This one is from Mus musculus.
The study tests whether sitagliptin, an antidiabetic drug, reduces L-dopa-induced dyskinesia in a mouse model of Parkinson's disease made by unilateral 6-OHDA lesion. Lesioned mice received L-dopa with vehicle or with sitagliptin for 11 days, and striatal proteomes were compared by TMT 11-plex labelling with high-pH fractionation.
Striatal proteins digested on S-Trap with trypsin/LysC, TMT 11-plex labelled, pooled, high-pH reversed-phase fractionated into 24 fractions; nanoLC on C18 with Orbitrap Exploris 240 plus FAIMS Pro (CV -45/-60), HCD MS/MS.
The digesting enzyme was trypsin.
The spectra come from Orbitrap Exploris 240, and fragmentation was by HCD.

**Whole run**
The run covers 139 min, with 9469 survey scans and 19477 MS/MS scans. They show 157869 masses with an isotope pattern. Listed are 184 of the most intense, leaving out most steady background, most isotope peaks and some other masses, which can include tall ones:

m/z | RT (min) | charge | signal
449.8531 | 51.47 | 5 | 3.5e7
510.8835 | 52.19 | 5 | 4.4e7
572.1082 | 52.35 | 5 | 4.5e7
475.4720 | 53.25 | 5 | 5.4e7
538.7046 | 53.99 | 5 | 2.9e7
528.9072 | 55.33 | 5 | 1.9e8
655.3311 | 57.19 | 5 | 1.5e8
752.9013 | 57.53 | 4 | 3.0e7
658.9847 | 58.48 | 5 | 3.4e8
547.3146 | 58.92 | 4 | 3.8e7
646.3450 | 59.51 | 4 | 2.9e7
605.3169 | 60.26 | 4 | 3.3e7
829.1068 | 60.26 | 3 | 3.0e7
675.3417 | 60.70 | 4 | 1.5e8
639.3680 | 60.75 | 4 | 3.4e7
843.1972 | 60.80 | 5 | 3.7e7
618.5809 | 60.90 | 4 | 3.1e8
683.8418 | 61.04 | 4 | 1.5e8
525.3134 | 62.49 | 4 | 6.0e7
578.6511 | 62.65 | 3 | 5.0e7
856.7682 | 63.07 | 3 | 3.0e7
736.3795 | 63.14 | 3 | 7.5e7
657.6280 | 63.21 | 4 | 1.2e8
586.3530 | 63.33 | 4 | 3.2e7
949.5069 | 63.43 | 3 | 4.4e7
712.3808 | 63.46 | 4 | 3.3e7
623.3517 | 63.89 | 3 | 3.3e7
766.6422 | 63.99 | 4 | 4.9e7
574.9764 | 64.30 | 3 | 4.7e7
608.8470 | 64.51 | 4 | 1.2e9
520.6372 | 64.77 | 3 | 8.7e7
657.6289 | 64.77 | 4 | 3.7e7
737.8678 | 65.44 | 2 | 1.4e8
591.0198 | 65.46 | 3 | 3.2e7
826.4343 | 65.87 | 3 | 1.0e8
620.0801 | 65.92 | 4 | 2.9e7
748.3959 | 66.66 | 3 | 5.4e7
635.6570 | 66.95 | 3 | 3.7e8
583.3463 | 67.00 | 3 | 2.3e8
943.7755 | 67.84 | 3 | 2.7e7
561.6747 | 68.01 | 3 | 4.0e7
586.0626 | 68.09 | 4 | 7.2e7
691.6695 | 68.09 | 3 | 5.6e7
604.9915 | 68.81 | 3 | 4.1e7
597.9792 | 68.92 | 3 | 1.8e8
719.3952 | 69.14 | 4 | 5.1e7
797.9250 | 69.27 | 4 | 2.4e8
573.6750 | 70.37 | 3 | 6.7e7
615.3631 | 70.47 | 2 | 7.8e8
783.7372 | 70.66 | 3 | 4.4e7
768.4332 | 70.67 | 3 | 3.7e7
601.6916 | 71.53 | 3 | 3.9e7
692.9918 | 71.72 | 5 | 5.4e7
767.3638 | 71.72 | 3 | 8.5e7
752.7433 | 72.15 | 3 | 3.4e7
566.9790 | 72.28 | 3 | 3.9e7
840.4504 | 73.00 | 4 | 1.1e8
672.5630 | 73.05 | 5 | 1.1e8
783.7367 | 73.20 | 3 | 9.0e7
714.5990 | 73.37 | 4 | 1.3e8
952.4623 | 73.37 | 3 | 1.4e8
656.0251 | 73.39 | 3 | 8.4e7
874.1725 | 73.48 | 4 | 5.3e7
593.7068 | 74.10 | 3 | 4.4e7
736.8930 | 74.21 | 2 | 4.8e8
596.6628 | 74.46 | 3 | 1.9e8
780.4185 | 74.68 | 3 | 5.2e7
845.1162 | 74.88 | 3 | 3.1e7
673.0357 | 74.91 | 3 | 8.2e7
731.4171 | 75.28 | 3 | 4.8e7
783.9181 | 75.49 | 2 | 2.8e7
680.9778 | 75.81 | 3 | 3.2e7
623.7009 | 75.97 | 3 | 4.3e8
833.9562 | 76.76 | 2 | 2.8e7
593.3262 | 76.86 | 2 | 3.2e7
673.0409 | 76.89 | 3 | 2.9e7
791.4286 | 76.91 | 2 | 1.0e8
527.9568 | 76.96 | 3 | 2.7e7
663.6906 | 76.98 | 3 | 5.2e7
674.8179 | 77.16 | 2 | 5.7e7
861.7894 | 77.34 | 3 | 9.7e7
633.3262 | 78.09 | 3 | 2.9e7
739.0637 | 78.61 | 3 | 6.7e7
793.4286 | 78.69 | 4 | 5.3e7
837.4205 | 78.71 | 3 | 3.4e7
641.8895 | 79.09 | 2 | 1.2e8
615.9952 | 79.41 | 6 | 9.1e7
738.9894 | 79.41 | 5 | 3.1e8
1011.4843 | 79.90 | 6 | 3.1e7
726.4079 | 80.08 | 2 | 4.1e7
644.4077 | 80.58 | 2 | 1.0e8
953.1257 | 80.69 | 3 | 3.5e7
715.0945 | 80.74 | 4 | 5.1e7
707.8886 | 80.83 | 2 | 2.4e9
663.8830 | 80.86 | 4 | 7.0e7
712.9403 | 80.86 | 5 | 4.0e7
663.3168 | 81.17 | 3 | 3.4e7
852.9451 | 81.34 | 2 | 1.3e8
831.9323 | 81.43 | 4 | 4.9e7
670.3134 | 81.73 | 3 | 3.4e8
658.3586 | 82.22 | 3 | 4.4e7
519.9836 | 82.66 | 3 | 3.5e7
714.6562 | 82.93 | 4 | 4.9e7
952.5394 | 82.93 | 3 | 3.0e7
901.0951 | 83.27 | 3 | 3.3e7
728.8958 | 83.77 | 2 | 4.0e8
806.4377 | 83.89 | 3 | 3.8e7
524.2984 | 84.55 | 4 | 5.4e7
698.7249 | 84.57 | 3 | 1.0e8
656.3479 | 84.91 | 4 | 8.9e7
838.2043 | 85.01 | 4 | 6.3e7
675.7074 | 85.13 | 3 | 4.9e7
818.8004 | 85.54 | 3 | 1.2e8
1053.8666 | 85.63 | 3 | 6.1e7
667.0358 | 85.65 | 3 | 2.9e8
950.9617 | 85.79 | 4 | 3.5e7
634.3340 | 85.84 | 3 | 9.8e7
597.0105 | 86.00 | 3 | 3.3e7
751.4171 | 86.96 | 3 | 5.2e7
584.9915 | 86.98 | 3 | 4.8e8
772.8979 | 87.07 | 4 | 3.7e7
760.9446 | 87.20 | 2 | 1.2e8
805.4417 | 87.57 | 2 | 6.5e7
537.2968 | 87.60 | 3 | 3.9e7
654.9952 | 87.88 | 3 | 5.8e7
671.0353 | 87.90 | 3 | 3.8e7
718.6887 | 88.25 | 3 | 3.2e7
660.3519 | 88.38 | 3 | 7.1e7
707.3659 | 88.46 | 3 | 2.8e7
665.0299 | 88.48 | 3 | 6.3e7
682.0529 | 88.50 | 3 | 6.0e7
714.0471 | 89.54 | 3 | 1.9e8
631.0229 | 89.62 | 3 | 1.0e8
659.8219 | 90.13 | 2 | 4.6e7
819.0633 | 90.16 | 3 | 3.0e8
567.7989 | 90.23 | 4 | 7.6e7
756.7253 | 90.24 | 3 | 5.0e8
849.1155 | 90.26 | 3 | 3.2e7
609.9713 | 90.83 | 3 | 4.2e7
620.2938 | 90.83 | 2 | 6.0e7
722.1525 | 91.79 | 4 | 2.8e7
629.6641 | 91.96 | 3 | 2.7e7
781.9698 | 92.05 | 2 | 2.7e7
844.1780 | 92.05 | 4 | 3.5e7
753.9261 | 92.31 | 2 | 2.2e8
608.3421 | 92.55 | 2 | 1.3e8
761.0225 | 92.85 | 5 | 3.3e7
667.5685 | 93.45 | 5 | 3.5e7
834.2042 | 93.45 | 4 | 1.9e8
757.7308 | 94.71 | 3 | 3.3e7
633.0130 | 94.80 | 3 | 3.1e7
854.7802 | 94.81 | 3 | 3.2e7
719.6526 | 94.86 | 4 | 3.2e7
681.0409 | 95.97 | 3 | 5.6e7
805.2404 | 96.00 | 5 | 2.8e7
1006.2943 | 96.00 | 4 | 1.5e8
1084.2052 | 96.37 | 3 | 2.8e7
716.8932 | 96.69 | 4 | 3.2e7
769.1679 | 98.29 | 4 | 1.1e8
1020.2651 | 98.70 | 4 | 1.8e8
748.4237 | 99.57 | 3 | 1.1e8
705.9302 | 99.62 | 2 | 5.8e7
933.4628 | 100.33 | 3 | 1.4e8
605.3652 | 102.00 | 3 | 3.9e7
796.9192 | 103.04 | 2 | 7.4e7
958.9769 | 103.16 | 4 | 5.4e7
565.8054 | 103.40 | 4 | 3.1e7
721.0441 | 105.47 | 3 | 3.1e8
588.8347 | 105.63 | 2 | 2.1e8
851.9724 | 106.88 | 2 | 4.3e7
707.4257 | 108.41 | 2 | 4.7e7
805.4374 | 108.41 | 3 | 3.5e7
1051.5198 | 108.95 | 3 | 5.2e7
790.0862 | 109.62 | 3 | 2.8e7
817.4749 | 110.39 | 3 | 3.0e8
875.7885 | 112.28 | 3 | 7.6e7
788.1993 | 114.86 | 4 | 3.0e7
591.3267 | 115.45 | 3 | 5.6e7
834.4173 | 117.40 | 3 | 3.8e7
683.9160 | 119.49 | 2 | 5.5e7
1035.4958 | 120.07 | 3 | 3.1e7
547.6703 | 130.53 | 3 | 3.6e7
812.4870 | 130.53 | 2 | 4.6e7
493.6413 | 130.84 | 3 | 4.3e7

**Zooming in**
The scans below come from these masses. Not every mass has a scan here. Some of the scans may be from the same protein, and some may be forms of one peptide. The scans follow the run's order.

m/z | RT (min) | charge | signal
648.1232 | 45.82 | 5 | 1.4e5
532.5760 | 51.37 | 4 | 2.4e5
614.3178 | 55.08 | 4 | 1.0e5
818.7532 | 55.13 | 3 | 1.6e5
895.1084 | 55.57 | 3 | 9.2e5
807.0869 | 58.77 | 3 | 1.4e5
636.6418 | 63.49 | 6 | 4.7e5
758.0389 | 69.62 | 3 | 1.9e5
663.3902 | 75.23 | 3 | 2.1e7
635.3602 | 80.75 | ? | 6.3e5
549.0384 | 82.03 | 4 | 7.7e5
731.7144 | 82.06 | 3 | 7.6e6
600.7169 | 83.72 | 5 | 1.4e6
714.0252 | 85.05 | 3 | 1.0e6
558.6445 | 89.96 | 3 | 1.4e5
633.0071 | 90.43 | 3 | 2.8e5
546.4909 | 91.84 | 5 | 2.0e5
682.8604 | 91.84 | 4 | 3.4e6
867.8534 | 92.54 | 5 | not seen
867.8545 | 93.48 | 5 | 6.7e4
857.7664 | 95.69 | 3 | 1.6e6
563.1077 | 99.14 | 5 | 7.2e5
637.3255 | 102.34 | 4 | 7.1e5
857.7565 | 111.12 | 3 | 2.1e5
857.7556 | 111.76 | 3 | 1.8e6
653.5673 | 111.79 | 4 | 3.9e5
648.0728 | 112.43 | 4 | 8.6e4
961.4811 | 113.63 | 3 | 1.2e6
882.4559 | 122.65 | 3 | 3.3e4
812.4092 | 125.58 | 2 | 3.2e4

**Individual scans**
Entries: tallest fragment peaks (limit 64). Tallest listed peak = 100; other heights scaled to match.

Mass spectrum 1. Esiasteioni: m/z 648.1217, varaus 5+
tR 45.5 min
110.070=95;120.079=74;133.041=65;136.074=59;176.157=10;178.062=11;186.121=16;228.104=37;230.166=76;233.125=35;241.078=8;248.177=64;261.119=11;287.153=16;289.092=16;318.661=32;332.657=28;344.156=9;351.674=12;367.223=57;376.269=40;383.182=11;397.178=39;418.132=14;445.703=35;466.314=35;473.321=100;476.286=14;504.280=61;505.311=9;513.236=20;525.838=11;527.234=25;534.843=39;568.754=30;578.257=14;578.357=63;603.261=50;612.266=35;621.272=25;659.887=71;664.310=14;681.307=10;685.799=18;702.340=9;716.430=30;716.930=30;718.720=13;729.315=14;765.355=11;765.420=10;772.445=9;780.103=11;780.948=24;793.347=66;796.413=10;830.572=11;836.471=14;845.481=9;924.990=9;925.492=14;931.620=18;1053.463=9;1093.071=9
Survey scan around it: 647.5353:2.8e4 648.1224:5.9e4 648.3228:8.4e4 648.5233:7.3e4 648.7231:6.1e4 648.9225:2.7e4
Plausible peptides:
* (tmt)-HHC(cam)EPYTSFC(cam)QEIYSHTK(tmt)PK(tmt) (prob. 99%)
Protein: MICOS complex subunit Mic26 (Apoo, Q9DCZ4)
Peak identities:
110.070  imm(H)
120.079  imm(F)
133.041  imm(C(cam))
136.074  imm(Y)
230.166  whole tag
233.125  PY-CO internal
261.119  PY internal
289.092  C(cam)Q internal
332.657  b3++
367.223  b1
376.269  y1
397.178  b4++
418.132  C(cam)QE internal
445.703  b5++
466.314  y4++
473.321  y2
476.286  a2
504.280  b2
525.838  y5-H2O++
527.234  b6++
534.843  y5++
568.754  b7-H2O++
578.357  y6++
612.266  b8-H2O++
621.272  b8++
659.887  y7++
664.310  b3
685.799  b9-H2O++
716.430  y8++
716.930  y8++ 13C
765.355  a4
780.948  y9++
793.347  b4
830.572  y3
836.471  y10-NH3++
924.990  y11++
925.492  y11++ 13C
931.620  y4
1053.463  b6

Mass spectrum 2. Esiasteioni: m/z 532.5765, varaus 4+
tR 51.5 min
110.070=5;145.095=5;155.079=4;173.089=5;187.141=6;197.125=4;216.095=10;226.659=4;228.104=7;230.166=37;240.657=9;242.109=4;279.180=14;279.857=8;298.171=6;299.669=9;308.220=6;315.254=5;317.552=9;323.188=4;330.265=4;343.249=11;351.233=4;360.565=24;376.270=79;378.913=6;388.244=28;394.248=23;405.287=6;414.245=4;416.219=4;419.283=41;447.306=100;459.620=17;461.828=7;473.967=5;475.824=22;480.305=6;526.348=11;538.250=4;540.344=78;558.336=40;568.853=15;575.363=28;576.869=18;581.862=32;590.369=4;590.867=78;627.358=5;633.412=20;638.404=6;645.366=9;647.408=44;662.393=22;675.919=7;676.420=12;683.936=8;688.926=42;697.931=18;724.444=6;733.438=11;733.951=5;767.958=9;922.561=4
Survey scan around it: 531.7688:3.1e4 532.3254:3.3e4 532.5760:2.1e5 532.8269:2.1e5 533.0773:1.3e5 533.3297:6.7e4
Plausible peptides:
* (tmt)-LHK(tmt)LETLTASQAK(tmt) (prob. 99%)
Protein: Acyl-CoA-binding domain-containing protein 5 (Acbd5, Q5XG73)
Peak identities:
110.070  imm(H)
145.095  TA-CO internal
155.079  TA-H2O internal
173.089  TA internal
216.095  SQ internal
230.166  whole tag
240.657  b2++
279.857  b3+++
315.254  a1
317.552  b4+++
323.188  y4-NH3++
343.249  b1
360.565  b5+++
376.270  y1
394.248  b6+++
419.283  b3++
447.306  y2
475.824  b4++
480.305  b2
540.344  b5++
558.336  y3-NH3
575.363  y3
581.862  b6-H2O++
590.867  b6++
638.404  b7-H2O++
645.366  y4-NH3
647.408  b7++
662.393  y4
688.926  b8-H2O++
697.931  b8++
724.444  b9-H2O++
767.958  b10-H2O++

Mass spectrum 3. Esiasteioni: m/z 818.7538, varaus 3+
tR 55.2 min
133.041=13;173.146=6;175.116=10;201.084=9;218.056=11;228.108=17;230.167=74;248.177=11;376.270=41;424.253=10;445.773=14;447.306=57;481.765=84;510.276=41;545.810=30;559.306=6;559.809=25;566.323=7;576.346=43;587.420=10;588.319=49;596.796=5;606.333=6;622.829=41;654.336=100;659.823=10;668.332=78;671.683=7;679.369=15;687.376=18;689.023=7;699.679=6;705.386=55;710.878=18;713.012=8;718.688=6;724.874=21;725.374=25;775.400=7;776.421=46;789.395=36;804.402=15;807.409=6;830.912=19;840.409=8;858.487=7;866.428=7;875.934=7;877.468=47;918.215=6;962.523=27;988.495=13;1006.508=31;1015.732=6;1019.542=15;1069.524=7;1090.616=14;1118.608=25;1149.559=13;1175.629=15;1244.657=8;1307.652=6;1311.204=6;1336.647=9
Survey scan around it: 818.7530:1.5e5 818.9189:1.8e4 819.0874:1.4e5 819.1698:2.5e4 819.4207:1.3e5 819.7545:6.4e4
Plausible peptides:
* (tmt)-K(tmt)MEDGVGC(cam)LETAEEAK(tmt) (prob. 99%)
Protein: Myosin-9 (Myh9, Q8VDD5)
Peak identities:
133.041  imm(C(cam))
201.084  AE internal
218.056  GC(cam) internal
230.167  whole tag
376.270  y1
424.253  b3++
447.306  y2
481.765  b4++
510.276  b5++
559.809  b6++
576.346  y3
587.420  b1
588.319  b7++
659.823  b8-NH3++
668.332  b8++
687.376  y4-H2O
705.386  y4
724.874  b9++
725.374  b9++ 13C
776.421  y5
789.395  b10++
830.912  b11-H2O++
866.428  b12-H2O++
877.468  y6
962.523  b4
988.495  y7-H2O
1006.508  y7
1019.542  b5
1090.616  a6
1118.608  b6
1175.629  b7
1336.647  y10

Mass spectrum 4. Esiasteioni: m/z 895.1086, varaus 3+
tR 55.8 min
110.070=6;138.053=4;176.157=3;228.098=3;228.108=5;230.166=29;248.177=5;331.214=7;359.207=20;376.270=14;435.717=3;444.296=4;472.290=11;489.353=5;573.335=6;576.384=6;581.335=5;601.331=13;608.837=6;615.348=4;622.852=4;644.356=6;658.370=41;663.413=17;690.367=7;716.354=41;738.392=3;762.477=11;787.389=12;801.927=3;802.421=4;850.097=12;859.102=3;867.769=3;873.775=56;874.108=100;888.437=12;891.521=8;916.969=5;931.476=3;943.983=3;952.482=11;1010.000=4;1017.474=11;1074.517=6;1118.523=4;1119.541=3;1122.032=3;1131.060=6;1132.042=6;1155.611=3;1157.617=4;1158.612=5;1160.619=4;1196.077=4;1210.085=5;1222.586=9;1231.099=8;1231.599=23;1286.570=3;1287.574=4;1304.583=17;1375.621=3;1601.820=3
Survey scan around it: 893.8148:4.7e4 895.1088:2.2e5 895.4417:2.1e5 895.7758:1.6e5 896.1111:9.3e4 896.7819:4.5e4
Plausible peptides:
* (tmt)-ELEDATETADAM(ox)NREVSSLK(tmt) (prob. 99%)
Protein: Myosin-9 (Myh9, Q8VDD5)
Peak identities:
230.166  whole tag
331.214  a1
359.207  b1
376.270  y1
444.296  a2
472.290  b2
489.353  y2
573.335  a3
576.384  y3
581.335  y8++
601.331  b3
658.370  y10-CH4SO++
663.413  y4
690.367  y10++
716.354  b4
762.477  y5
787.389  b5
873.775  precursor-CH4SO+++
874.108  precursor-CH4SO+++ 13C
888.437  b6
891.521  y6
1017.474  b7
1118.523  b8
1286.570  b10-H2O
1287.574  b10-H2O 13C
1304.583  b10
1375.621  b11

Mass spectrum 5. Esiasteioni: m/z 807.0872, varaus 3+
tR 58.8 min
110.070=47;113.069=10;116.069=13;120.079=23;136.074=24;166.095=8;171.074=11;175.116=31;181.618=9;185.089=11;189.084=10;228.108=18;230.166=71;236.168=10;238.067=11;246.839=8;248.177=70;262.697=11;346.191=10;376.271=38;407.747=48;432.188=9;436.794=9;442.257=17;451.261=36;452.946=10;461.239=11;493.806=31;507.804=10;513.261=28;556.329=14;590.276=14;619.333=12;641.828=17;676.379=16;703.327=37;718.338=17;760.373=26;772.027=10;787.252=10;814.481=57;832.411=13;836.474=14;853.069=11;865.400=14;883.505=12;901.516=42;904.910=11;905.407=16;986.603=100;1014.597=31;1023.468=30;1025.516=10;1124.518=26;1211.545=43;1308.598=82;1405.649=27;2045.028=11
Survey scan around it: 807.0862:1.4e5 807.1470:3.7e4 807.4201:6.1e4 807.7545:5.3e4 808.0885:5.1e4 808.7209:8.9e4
Plausible peptides:
* (tmt)-RLLSDSLPPSTGTFQEAQSR (prob. 99%)
Protein: Talin-1 (Tln1, P26039)
Peak identities:
120.079  imm(F)
171.074  ST-H2O internal
175.116  y1
185.089  PS internal
189.084  ST internal
230.166  whole tag
407.747  b5++
442.257  b6-H2O++
451.261  b6++
461.239  y4
507.804  b7++
556.329  b8++
590.276  y5
703.327  y13++
718.338  y6
814.481  b5
865.400  y7
883.505  b6-H2O
901.516  b6
986.603  a7
1014.597  b7
1023.468  y9
1124.518  y10
1211.545  y11
1308.598  y12
1405.649  y13

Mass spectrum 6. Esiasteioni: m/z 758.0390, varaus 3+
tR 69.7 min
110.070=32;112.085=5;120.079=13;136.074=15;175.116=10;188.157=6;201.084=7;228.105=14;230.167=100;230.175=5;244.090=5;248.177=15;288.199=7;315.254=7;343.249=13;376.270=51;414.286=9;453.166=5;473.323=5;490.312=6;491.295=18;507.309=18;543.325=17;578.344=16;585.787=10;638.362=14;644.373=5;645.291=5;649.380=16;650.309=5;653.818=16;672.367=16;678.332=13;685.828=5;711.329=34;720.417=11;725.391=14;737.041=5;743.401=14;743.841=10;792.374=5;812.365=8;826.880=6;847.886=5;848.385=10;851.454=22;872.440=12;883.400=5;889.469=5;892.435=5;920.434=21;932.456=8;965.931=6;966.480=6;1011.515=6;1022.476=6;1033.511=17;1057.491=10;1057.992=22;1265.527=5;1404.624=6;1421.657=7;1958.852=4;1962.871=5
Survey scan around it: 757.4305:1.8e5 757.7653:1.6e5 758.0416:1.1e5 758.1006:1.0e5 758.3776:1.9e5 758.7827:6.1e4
Plausible peptides:
* (tmt)-LAEQ(deam)AERYDDMAAAMK(tmt) (prob. 99%)
Protein: 14-3-3 protein gamma (Ywhag, P61982) (or a close relative)
Peak identities:
112.085  imm(R-NH3)
136.074  imm(Y)
201.084  AE internal
230.167  whole tag
315.254  a1
343.249  b1
376.270  y1
414.286  b2
507.309  y2
543.325  b3
578.344  y3
644.373  a4
649.380  y4
653.818  b9++
672.367  b4
711.329  b10++
720.417  y5
725.391  b5-H2O
743.401  b5
812.365  b12++
847.886  b13++
848.385  b13++ 13C
851.454  y6
872.440  b6
883.400  b14++
966.480  y7
1011.515  b7-NH3
1404.624  b10-NH3
1421.657  b10

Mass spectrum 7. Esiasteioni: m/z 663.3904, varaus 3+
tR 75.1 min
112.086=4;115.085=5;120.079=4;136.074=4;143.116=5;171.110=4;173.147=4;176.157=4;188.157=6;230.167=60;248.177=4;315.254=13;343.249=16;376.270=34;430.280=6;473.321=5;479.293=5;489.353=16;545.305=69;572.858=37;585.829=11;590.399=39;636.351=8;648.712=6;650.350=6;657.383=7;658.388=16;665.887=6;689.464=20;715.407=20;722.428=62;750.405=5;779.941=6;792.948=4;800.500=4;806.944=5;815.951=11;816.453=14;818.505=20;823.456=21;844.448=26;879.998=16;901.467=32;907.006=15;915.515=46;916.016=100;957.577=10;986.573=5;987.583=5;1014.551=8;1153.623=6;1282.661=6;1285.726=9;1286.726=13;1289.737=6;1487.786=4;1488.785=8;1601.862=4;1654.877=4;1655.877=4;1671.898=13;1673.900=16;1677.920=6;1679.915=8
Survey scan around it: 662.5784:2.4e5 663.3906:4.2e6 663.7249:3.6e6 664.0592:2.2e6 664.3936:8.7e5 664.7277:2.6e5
Plausible peptides:
* (tmt)-LSDIGEGIREVTIK(tmt) (prob. 99%)
Protein: Lipoamide acyltransferase component of branched-chain alpha-keto acid dehydrogenase complex, mitochondrial (Dbt, P53395)
Peak identities:
112.086  imm(R-NH3)
143.116  IG-CO internal
171.110  IG internal
230.167  whole tag
315.254  a1
343.249  b1
376.270  y1
430.280  b2
479.293  y6-NH3++
489.353  y2
545.305  b3
572.858  y8++
585.829  b9++
590.399  y3
650.350  b10++
657.383  precursor-H2O+++
658.388  b4
665.887  y10++
689.464  y4
715.407  b5
722.428  y11++
750.405  b12++
779.941  y12++
800.500  y5-H2O
806.944  b13++
816.453  a6
818.505  y5
823.456  y13++
844.448  b6
901.467  b7
957.577  y6-NH3
1014.551  b8
1153.623  b9-NH3
1282.661  b10-NH3

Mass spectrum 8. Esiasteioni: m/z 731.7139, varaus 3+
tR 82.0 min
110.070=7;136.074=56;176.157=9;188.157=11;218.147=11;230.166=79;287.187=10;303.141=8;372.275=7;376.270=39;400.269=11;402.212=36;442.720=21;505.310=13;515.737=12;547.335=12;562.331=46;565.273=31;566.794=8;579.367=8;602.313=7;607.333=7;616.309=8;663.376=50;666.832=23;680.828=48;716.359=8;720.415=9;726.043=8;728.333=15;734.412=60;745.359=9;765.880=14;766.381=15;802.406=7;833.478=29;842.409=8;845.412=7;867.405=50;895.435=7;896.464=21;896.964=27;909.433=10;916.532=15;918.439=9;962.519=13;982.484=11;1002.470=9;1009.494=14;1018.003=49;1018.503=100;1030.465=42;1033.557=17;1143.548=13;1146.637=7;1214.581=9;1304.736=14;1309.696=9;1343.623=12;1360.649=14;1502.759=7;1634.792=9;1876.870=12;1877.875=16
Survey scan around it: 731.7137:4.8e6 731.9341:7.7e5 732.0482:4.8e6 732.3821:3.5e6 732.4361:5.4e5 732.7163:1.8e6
Plausible peptides:
* (tmt)-GDYYRYLAEVATGEK(tmt) (prob. 99%)
Protein: 14-3-3 protein gamma (Ywhag, P61982)
Peak identities:
136.074  imm(Y)
230.166  whole tag
287.187  b1
376.270  y1
402.212  b2
442.720  b5++
505.310  y2
515.737  b6-NH3++
562.331  y3
565.273  b3
616.309  b8++
663.376  y4
680.828  b9++
726.043  precursor-NH3+++
728.333  b4
734.412  y5
765.880  b11++
766.381  b11++ 13C
833.478  y6
867.405  b5-NH3
896.464  y13++
896.964  y13++ 13C
909.433  b14++
962.519  y7
1030.465  b6-NH3
1033.557  y8
1143.548  b7-NH3
1146.637  y9
1214.581  b8-NH3
1309.696  y10
1343.623  b9-NH3
1360.649  b9

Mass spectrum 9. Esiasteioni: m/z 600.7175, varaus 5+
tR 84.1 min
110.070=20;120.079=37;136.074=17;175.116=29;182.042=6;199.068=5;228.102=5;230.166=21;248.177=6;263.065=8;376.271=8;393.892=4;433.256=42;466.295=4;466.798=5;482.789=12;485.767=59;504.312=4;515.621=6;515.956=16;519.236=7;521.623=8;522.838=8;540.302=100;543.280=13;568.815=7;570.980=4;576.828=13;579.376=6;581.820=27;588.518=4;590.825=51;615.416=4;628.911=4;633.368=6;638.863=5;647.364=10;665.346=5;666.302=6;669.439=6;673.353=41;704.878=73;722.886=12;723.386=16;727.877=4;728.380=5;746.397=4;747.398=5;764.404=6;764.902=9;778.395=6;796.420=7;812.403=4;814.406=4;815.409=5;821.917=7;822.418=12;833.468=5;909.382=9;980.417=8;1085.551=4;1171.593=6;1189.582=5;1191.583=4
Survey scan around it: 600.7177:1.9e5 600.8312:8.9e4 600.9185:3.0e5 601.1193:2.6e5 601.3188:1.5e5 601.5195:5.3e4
Plausible peptides:
* (tmt)-K(tmt)YDVDTLDM(ox)VFLDHWK(tmt)DR (prob. 99%)
Protein: Catechol O-methyltransferase (Comt, O88587)
Peak identities:
110.070  imm(H)
120.079  imm(F)
136.074  imm(Y)
175.116  y1
230.166  whole tag
263.065  DM(ox) internal
433.256  b3++
482.789  b4++
485.767  y5++
540.302  b5++
543.280  y6++
581.820  b6-H2O++
590.825  b6++
647.364  b7++
673.353  y8++
704.878  b8++
722.886  y9++
723.386  y9++ 13C
778.395  b9++
796.420  DHWK(tmt) internal
833.468  y4
1085.551  y6

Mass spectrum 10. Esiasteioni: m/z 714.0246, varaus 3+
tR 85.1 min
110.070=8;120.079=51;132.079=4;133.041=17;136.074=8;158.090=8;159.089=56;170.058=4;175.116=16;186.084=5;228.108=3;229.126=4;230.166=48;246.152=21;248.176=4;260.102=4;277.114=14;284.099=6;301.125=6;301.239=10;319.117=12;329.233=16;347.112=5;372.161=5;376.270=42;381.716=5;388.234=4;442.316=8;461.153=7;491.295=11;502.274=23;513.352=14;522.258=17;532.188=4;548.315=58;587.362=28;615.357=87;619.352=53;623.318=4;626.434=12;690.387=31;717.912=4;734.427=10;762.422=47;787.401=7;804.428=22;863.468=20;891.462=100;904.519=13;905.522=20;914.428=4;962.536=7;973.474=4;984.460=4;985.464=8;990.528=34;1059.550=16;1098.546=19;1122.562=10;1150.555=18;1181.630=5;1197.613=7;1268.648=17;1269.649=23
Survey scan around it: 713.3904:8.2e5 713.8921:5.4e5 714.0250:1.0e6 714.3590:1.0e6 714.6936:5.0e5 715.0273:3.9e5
Plausible peptides:
* (tmt)-GTGGIFEVC(cam)WNAAGDK(tmt) (prob. 99%)
Protein: F-box-like/WD repeat-containing protein TBL1XR1 (Tbl1xr1, Q8BHJ5)
Peak identities:
120.079  imm(F)
133.041  imm(C(cam))
158.090  NA-CO internal
159.089  imm(W)
186.084  NA internal
230.166  whole tag
246.152  y2++
260.102  VC(cam) internal
277.114  FE internal
301.125  WN internal
319.117  C(cam)W-CO internal
347.112  C(cam)W internal
372.161  WNA internal
376.270  y1
388.234  b2
461.153  C(cam)WN internal
491.295  y2
502.274  b4
532.188  C(cam)WNA internal
548.315  y3
587.362  a5
615.357  b5
619.352  y4
690.387  y5
734.427  a6
762.422  b6
787.401  y6-NH3
804.428  y6
863.468  a7
891.462  b7
962.536  a8
973.474  y7-NH3
990.528  b8
1122.562  a9
1150.555  b9

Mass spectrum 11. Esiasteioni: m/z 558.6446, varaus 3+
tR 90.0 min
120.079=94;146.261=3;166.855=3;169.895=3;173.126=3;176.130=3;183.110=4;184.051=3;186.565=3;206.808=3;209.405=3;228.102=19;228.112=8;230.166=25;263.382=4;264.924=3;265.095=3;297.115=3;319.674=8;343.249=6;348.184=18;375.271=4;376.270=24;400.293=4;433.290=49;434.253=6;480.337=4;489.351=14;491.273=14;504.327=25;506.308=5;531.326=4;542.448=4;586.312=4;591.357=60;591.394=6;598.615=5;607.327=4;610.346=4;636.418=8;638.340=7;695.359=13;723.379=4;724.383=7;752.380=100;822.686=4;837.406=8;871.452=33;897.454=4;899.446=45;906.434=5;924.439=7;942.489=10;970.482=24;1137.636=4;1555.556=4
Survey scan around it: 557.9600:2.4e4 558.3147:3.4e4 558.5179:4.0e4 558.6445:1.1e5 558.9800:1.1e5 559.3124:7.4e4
Plausible peptides:
* (tmt)-GFGFGGFAISAGK(tmt) (prob. 99%)
Protein: ATP-dependent RNA helicase DDX42 (Ddx42, Q810A7)
Peak identities:
120.079  imm(F)
230.166  whole tag
376.270  y1
433.290  y2
434.253  b2
491.273  b3
504.327  y3
591.357  y4
610.346  a4
638.340  b4
695.359  b5
724.383  a6
752.380  b6
871.452  a7
899.446  b7
942.489  a8
970.482  b8

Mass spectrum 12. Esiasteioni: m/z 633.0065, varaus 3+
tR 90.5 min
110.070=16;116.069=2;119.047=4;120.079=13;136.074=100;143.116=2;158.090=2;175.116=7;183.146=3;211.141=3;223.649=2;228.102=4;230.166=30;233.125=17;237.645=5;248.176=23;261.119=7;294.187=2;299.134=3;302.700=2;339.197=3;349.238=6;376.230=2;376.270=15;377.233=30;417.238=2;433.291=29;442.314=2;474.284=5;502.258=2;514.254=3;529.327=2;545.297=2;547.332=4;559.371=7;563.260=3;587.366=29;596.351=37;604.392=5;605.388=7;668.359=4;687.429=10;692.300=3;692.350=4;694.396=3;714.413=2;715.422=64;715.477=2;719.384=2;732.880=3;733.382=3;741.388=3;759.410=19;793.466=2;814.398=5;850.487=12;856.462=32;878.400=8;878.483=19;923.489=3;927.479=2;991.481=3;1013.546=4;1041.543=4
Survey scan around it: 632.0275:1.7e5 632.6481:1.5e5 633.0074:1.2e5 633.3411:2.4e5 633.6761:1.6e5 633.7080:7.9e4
Plausible peptides:
* (tmt)-FPLQYYPYYGK(tmt) (prob. 99%)
Protein: Sodium/potassium-transporting ATPase subunit beta-1 (Atp1b1, P14094)
Peak identities:
120.079  imm(F)
136.074  imm(Y)
183.146  PL-CO internal
211.141  PL internal
230.166  whole tag
233.125  YP-CO internal
261.119  YP internal
339.197  PLQ internal
349.238  a1
376.270  y1
377.233  b1
433.291  y2
474.284  b2
502.258  PLQY internal
559.371  a3
587.366  b3
596.351  y3
687.429  a4
715.422  b4
759.410  y4
850.487  a5
856.462  y5
878.483  b5
1013.546  a6
1041.543  b6

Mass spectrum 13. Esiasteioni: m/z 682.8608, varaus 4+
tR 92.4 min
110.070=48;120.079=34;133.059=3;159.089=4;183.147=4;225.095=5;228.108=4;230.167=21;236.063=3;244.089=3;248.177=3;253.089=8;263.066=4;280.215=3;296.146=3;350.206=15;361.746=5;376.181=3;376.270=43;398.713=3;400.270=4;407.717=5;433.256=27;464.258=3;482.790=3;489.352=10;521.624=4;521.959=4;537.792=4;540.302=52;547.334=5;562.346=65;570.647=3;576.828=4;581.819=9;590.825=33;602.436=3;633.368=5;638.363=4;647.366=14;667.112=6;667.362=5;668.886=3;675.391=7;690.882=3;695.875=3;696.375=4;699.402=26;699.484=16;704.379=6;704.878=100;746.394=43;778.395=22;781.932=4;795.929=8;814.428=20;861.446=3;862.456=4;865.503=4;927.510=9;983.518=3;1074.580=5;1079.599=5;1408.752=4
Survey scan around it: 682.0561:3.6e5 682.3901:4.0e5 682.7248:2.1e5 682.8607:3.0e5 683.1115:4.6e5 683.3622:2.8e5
Against scan 9, the neutral mass is about 271.14 Da lighter. Recurring here: scan 9's b3++, b4++, b5++, b6++, b7++, b8++ and b9++. Shifted by that mass, divided by the ion's charge: that scan's y5++ to 350.206 (y3++ here), y6 to 814.428 (y4 here), y6++ to 407.717 (y4++ here), y8++ to 537.792 (y6++ here).
Plausible peptides:
* (tmt)-K(tmt)YDVDTLDM(ox)VFLDHWK(tmt) (prob. 99%)
Protein: Catechol O-methyltransferase (Comt, O88587)
Peak identities:
110.070  imm(H)
120.079  imm(F)
159.089  imm(W)
225.095  DH-CO internal
230.167  whole tag
253.089  DH internal
263.066  DM(ox) internal
350.206  y3++
376.181  FLD internal
376.270  y1
398.713  y4-H2O++
407.717  y4++
433.256  b3++
464.258  y5++
482.790  b4++
537.792  y6++
540.302  b5++
562.346  y2
581.819  b6-H2O++
590.825  b6++
638.363  b7-H2O++
647.366  b7++
695.875  b8-H2O++
696.375  b8-H2O++ 13C
699.402  y3
704.878  b8++
778.395  b9++
814.428  y4
865.503  b3
927.510  y5
1074.580  y6
1079.599  b5
1408.752  b8

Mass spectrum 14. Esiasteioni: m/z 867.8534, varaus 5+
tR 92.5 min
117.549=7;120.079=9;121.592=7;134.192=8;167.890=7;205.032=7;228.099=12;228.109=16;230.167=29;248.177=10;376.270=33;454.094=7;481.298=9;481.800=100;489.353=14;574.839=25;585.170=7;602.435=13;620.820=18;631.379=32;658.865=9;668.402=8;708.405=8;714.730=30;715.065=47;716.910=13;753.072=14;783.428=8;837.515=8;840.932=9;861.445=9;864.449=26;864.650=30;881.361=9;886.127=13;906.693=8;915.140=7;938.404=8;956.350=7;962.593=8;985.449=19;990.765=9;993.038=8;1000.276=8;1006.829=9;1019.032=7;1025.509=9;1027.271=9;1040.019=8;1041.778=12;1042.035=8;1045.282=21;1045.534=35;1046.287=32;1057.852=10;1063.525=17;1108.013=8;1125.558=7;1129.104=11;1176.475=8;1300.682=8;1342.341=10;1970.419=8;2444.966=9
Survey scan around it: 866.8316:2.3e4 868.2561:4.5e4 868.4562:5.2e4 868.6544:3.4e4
Plausible peptides:
* (tmt)-FK(tmt)LDWLGNC(cam)SGLNDDSYGYREGK(tmt)PC(cam)IIIK(tmt) (prob. 90%)
Protein: Sodium/potassium-transporting ATPase subunit beta-1 (Atp1b1, P14094)
Peak identities:
120.079  imm(F)
230.167  whole tag
376.270  y1
481.800  b4++
489.353  y2
574.839  b5++
602.435  y3
631.379  b6++
714.730  y14+++
715.065  y14+++ 13C
716.910  b8++
753.072  y15+++
864.449  precursor-NH3^5
864.650  precursor-NH3^5 13C
886.127  y19+++
915.140  y20+++
962.593  b4
1025.509  y23+++
1040.019  b14++
1129.104  y15++

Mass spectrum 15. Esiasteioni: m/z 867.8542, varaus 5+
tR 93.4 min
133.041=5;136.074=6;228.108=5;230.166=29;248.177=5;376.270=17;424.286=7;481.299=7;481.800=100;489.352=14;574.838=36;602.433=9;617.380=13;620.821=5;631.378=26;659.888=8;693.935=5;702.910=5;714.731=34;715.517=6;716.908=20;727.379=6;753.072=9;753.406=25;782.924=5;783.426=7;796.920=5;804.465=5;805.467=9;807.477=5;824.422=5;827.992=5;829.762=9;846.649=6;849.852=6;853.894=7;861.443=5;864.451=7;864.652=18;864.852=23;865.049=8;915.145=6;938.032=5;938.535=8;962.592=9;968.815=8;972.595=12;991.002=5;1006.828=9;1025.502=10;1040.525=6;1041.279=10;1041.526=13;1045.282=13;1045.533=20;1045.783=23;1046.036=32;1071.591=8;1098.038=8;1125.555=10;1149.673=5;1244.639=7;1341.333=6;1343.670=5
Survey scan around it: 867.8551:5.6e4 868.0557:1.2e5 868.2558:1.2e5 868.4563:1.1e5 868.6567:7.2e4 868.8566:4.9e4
Same precursor as scan 14. The peaks in common include that scan's b8++, y1, y2, y3, y14+++, y15+++, y20+++ and y23+++.
Plausible peptides:
* (tmt)-FK(tmt)LDWLGNC(cam)SGLNDDSYGYREGK(tmt)PC(cam)IIIK(tmt) (prob. 99%)
Protein: Sodium/potassium-transporting ATPase subunit beta-1 (Atp1b1, P14094)
Peak identities:
133.041  imm(C(cam))
136.074  imm(Y)
230.166  whole tag
376.270  y1
424.286  b3++
481.800  b4++
489.352  y2
574.838  b5++
602.433  y3
631.378  b6++
659.888  b7++
693.935  y8++
714.731  y14+++
715.517  y4
716.908  b8++
753.072  y15+++
796.920  b9++
827.992  y10-NH3++
864.451  precursor-NH3^5
864.652  precursor-NH3^5 13C
864.852  precursor-NH3^5 13C2
865.049  precursor-NH3^5 13C3
915.145  y20+++
938.032  y12-NH3++
938.535  y12-NH3++ 13C
962.592  b4
972.595  y6
1025.502  y23+++
1071.591  y14++

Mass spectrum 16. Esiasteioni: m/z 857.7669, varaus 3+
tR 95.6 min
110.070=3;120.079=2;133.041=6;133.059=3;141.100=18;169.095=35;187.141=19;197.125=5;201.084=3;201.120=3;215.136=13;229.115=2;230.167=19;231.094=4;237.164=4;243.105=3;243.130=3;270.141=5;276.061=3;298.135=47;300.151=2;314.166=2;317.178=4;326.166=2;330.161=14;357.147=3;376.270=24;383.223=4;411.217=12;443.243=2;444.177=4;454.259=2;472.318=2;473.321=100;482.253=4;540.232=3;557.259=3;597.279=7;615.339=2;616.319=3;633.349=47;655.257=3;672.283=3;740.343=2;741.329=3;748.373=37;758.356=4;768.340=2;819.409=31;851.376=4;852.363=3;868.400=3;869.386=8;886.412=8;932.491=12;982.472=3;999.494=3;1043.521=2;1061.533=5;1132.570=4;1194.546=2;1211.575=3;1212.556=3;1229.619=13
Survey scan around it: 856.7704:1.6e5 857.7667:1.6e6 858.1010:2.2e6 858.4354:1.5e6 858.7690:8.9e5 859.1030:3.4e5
Plausible peptides:
* TLDLSNNQLTEIPAELADC(cam)PK(tmt) (prob. 99%)
Protein: Leucine-rich repeat-containing protein 47 (Lrrc47, Q505F5)
Peak identities:
133.041  imm(C(cam))
141.100  PA-CO internal
169.095  PA internal
187.141  a2
197.125  b2-H2O
201.084  AE internal
201.120  LS internal
215.136  b2
229.115  LD internal
230.167  whole tag
231.094  TE internal
237.164  y2++
243.105  NQ internal
243.130  EI internal
276.061  DC(cam) internal
298.135  PAE internal
300.151  LAD internal
314.166  AEL internal
317.178  y3++
330.161  b3
357.147  NNQ internal
376.270  y1
411.217  EIPA internal
443.243  b4
444.177  SNNQ internal
473.321  y2
482.253  PAELA internal
597.279  PAELAD internal
615.339  y3-H2O
616.319  y3-NH3
633.349  y3
740.343  b7-H2O
741.329  b7-NH3
748.373  y4
758.356  b7
819.409  y5
868.400  b8-H2O
869.386  b8-NH3
886.412  b8
932.491  y6
982.472  b9-NH3
999.494  b9
1043.521  y7-H2O
1061.533  y7
1132.570  y8
1211.575  b11-H2O
1212.556  b11-NH3
1229.619  y9

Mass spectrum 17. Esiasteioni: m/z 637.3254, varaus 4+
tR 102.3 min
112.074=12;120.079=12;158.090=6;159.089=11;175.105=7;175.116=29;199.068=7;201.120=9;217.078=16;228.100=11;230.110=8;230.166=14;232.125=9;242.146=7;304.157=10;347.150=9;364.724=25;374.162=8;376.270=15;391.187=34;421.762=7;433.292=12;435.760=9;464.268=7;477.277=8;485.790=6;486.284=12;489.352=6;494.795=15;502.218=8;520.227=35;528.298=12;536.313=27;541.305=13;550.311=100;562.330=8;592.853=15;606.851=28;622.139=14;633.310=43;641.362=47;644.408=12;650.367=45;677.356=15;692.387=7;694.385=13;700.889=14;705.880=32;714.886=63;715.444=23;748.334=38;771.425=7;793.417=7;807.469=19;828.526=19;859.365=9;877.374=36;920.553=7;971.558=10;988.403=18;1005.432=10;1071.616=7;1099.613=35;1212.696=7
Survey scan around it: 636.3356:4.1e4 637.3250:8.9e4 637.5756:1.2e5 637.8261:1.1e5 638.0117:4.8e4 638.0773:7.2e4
Plausible peptides:
* (tmt)-IRELETQISELQEDLESER (prob. 99%)
Protein: Myosin-9 (Myh9, Q8VDD5)
Peak identities:
158.090  y1-NH3
175.116  y1
199.068  SE-H2O internal
201.120  IS internal
217.078  SE internal
230.110  TQ internal
230.166  whole tag
242.146  QI internal
304.157  y2
374.162  y3-NH3
391.187  y3
435.760  b5++
477.277  b6-H2O++
486.284  b6++
502.218  y4-H2O
520.227  y4
541.305  b7-H2O++
550.311  b7++
606.851  b8++
633.310  y5
641.362  b9-H2O++
650.367  b9++
705.880  b10-H2O++
714.886  b10++
748.334  y6
771.425  b11++
859.365  y7-H2O
877.374  y7
971.558  b6
988.403  y8-NH3
1005.432  y8
1071.616  a7
1099.613  b7
1212.696  b8

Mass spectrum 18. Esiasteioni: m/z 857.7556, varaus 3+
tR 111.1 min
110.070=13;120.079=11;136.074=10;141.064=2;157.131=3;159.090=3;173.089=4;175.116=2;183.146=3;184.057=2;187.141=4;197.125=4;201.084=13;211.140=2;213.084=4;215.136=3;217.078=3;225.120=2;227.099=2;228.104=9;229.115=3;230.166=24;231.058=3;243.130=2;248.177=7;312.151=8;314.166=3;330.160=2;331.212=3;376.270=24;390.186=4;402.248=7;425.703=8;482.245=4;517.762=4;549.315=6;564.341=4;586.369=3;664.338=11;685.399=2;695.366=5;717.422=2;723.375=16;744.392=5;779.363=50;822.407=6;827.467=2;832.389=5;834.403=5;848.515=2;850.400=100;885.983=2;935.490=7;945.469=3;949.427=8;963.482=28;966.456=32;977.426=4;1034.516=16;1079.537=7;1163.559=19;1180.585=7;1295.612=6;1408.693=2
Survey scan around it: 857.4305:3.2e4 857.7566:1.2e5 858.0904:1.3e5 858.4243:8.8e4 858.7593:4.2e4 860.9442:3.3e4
Plausible peptides:
* (tmt)-TAFDDAIAELDTLNEDS(-h2o)YK(tmt) (prob. 55%)
* (tmt)-TAFDDAIAELDTLNED(-h2o)SYK(tmt) (prob. 35%)
Protein: 14-3-3 protein gamma (Ywhag, P61982)
Peak identities (first sequence):
120.079  imm(F)
136.074  imm(Y)
173.089  AE-CO internal
187.141  TL-CO internal
197.125  TL-H2O internal
201.084  AE internal
215.136  TL internal
217.078  DT internal
225.120  EL-H2O internal
229.115  LD internal
230.166  whole tag
231.058  DD internal
243.130  EL internal
312.151  LDT-H2O internal
314.166  IAE internal
330.160  LDT internal
331.212  b1
376.270  y1
402.248  b2
549.315  b3
664.338  b4
723.375  y4
779.363  b5
822.407  a6
832.389  b6-H2O
834.403  y5-H2O
850.400  b6
935.490  a7
945.469  b7-H2O
949.427  y6-NH3
963.482  b7
966.456  y6
1034.516  b8
1079.537  y7
1163.559  b9
1180.585  y8
1295.612  y9
1408.693  y10

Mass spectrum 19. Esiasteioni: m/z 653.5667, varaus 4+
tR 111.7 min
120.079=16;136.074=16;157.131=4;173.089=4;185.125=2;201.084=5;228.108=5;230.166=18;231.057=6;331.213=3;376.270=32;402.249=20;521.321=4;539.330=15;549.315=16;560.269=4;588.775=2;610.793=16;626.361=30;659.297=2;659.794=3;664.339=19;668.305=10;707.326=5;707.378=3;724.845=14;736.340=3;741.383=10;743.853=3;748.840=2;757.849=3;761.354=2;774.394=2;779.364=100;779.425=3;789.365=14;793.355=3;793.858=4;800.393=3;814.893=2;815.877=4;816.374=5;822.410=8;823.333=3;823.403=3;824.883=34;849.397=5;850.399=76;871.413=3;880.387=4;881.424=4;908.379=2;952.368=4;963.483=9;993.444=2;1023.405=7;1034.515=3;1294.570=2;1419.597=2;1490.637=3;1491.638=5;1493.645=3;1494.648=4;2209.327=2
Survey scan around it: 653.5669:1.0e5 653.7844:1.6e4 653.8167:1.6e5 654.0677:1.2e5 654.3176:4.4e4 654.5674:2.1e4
Plausible peptides: unassigned

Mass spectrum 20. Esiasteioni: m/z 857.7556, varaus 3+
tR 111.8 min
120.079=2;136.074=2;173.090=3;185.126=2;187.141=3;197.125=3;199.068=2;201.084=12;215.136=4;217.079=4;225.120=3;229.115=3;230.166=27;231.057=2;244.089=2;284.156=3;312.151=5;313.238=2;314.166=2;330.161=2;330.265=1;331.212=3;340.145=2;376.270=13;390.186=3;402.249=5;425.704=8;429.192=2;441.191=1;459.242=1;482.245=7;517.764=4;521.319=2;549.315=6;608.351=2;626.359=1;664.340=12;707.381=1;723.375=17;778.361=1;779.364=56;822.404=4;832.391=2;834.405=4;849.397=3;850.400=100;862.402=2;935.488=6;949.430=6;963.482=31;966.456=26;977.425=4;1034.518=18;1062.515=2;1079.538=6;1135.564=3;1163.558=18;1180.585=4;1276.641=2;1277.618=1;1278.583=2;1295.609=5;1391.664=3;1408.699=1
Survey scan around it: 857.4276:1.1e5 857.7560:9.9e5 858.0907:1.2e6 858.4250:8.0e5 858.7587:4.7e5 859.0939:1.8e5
Plausible peptides:
* (tmt)-TAFDDAIAELDTLNED(-h2o)SYK(tmt) (prob. 70%)
* (tmt)-TAFDDAIAELDTLNEDS(-h2o)YK(tmt) (prob. 15%)
Protein: 14-3-3 protein gamma (Ywhag, P61982)
Peak identities (first sequence):
120.079  imm(F)
136.074  imm(Y)
173.090  AE-CO internal
185.126  AI internal
187.141  TL-CO internal
197.125  TL-H2O internal
199.068  DT-H2O internal
201.084  AE internal
215.136  TL internal
217.079  DT internal
229.115  LD internal
230.166  whole tag
231.057  DD internal
244.089  NE internal
312.151  LDT-H2O internal
314.166  IAE internal
330.161  LDT internal
331.212  b1
376.270  y1
402.249  b2
429.192  AELD internal
521.319  a3
549.315  b3
608.351  y3-H2O
626.359  y3
664.340  b4
723.375  y4
779.364  b5
822.404  a6
832.391  b6-H2O
834.405  y5-H2O
850.400  b6
935.488  a7
949.430  y6-NH3
963.482  b7
966.456  y6
1034.518  b8
1062.515  y7-NH3
1079.538  y7
1135.564  a9
1163.558  b9
1180.585  y8
1276.641  b10
1278.583  y9-NH3
1295.609  y9
1391.664  b11
1408.699  y10

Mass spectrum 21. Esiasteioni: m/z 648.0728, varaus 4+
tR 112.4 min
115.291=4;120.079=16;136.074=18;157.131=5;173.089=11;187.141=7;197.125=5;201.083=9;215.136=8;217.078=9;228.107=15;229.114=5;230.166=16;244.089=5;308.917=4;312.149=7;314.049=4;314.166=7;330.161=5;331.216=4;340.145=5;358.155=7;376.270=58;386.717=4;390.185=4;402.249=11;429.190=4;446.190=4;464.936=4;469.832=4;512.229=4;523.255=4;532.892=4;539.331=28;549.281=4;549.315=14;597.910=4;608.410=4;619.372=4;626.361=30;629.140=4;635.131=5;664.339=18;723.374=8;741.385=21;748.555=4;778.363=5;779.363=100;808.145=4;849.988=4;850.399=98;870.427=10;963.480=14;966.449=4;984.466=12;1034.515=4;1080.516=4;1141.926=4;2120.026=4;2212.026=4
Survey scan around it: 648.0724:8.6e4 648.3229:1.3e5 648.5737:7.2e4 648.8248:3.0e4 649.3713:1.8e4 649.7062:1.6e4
Plausible peptides:
* (tmt)-TAFDDAIAELDTLNEDSYK(tmt) (prob. 99%)
Protein: 14-3-3 protein gamma (Ywhag, P61982)
Peak identities:
120.079  imm(F)
136.074  imm(Y)
173.089  AE-CO internal
187.141  TL-CO internal
197.125  TL-H2O internal
201.083  AE internal
215.136  TL internal
217.078  DT internal
229.114  LD internal
230.166  whole tag
244.089  NE internal
312.149  LDT-H2O internal
314.166  IAE internal
330.161  LDT internal
331.216  b1
340.145  ELD-H2O internal
358.155  ELD internal
376.270  y1
402.249  b2
429.190  AELD internal
539.331  y2
549.281  y7++
549.315  b3
626.361  y3
664.339  b4
723.374  y4-H2O
741.385  y4
779.363  b5
850.399  b6
870.427  y5
963.480  b7
966.449  y6-H2O
984.466  y6
1034.515  b8
1080.516  y7-NH3

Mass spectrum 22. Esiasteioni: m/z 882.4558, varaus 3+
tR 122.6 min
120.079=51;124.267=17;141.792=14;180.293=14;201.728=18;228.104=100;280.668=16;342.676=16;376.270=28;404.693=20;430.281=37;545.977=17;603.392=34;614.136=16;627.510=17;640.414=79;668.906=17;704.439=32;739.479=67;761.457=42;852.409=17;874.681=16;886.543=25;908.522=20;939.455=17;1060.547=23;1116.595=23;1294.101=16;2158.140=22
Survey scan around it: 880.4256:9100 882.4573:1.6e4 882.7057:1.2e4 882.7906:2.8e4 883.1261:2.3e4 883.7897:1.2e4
Plausible peptides:
* (tmt)-SLPIVFDDFVDMEFGTGAVK(tmt) (prob. 90%)
Protein: Valine--tRNA ligase (Vars1, Q9Z1Q9)
Peak identities:
120.079  imm(F)
376.270  y1
430.281  b2
603.392  y4
640.414  b4
704.439  y5
739.479  b5
761.457  y6
886.543  b6
908.522  y7
1116.595  b8

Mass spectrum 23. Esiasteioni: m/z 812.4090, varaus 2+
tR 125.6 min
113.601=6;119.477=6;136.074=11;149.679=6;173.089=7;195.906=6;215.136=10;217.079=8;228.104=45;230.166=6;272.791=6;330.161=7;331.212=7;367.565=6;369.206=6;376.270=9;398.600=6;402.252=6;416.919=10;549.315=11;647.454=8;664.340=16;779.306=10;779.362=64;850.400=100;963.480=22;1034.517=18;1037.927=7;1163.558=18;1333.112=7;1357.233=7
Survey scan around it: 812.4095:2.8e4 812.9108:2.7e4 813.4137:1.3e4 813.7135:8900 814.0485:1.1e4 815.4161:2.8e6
Relative to scan 21, this peptide measures about 965.46 Da lighter. Recurring here: that scan's b1, b2, b3, b4, b5, b6, b7 and b8.
Plausible peptides:
* (tmt)-TAFDDAIAELDTL (prob. 99%)
Protein: 14-3-3 protein gamma (Ywhag, P61982)
Peak identities:
215.136  y2-H2O
217.079  DT internal
230.166  whole tag
330.161  y3-H2O
331.212  b1
402.252  b2
549.315  b3
664.340  b4
779.362  b5
850.400  b6
963.480  b7
1034.517  b8
1163.558  b9

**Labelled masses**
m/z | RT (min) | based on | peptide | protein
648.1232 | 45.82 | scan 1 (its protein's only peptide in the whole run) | (tmt)-HHC(cam)EPYTSFC(cam)QEIYSHTK(tmt)PK(tmt) | Apoo (rests on one peptide)
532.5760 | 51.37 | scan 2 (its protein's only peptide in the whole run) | (tmt)-LHK(tmt)LETLTASQAK(tmt) | Acbd5 (rests on one peptide)
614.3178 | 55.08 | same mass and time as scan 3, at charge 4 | (tmt)-K(tmt)MEDGVGC(cam)LETAEEAK(tmt) | Myh9
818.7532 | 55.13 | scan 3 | (tmt)-K(tmt)MEDGVGC(cam)LETAEEAK(tmt) | Myh9
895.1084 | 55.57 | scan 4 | (tmt)-ELEDATETADAM(ox)NREVSSLK(tmt) | Myh9
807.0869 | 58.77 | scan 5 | (tmt)-RLLSDSLPPSTGTFQEAQSR | Tln1
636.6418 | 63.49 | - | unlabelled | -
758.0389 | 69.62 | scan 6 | (tmt)-LAEQ(deam)AERYDDMAAAMK(tmt) | Ywhag (or a close relative)
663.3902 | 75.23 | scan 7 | (tmt)-LSDIGEGIREVTIK(tmt) | Dbt
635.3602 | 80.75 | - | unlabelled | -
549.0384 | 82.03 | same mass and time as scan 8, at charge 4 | (tmt)-GDYYRYLAEVATGEK(tmt) | Ywhag
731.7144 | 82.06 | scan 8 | (tmt)-GDYYRYLAEVATGEK(tmt) | Ywhag
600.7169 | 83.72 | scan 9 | (tmt)-K(tmt)YDVDTLDM(ox)VFLDHWK(tmt)DR | Comt
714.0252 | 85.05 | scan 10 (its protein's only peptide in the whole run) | (tmt)-GTGGIFEVC(cam)WNAAGDK(tmt) | Tbl1xr1 (rests on one peptide)
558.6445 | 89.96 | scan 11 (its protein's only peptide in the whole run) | (tmt)-GFGFGGFAISAGK(tmt) | Ddx42 (rests on one peptide)
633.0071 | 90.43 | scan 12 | (tmt)-FPLQYYPYYGK(tmt) | Atp1b1
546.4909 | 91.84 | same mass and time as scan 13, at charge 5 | (tmt)-K(tmt)YDVDTLDM(ox)VFLDHWK(tmt) | Comt
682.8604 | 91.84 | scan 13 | (tmt)-K(tmt)YDVDTLDM(ox)VFLDHWK(tmt) | Comt
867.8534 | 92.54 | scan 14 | (tmt)-FK(tmt)LDWLGNC(cam)SGLNDDSYGYREGK(tmt)PC(cam)IIIK(tmt) | Atp1b1
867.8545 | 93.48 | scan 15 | (tmt)-FK(tmt)LDWLGNC(cam)SGLNDDSYGYREGK(tmt)PC(cam)IIIK(tmt) | Atp1b1
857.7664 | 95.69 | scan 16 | TLDLSNNQLTEIPAELADC(cam)PK(tmt) | Lrrc47
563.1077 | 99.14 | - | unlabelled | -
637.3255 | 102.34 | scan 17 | (tmt)-IRELETQISELQEDLESER | Myh9
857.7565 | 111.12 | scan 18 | (tmt)-TAFDDAIAELDTLNEDS(-h2o)YK(tmt) (site uncertain) | Ywhag
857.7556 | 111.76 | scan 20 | (tmt)-TAFDDAIAELDTLNED(-h2o)SYK(tmt) (site uncertain) | Ywhag
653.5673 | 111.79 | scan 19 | unlabelled | -
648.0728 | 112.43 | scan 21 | (tmt)-TAFDDAIAELDTLNEDSYK(tmt) | Ywhag
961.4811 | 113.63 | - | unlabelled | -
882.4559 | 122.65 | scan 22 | (tmt)-SLPIVFDDFVDMEFGTGAVK(tmt) | Vars1
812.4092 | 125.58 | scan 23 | (tmt)-TAFDDAIAELDTL | Ywhag

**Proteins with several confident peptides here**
- Scans 3, 4 and 17: 3 peptides of Myosin-9 (Myh9, Q8VDD5). These scans cover residues 1106-1124, 1372-1387 and 1899-1918 of its 1960 residues.
- Scans 6, 8, 18, 20, 21 and 23: 4 peptides of 14-3-3 protein gamma (Ywhag, P61982). These scans cover residues 13-28, 128-142 and 199-217 of its 247 residues. 1 of the peptides could also come from a close relative.
- Scans 9 and 13: 2 peptides of Catechol O-methyltransferase (Comt, O88587). These scans cover residues 172-189 of its 265 residues.
- Scans 12, 14 and 15: 2 peptides of Sodium/potassium-transporting ATPase subunit beta-1 (Atp1b1, P14094). These scans cover residues 151-179 and 239-249 of its 304 residues.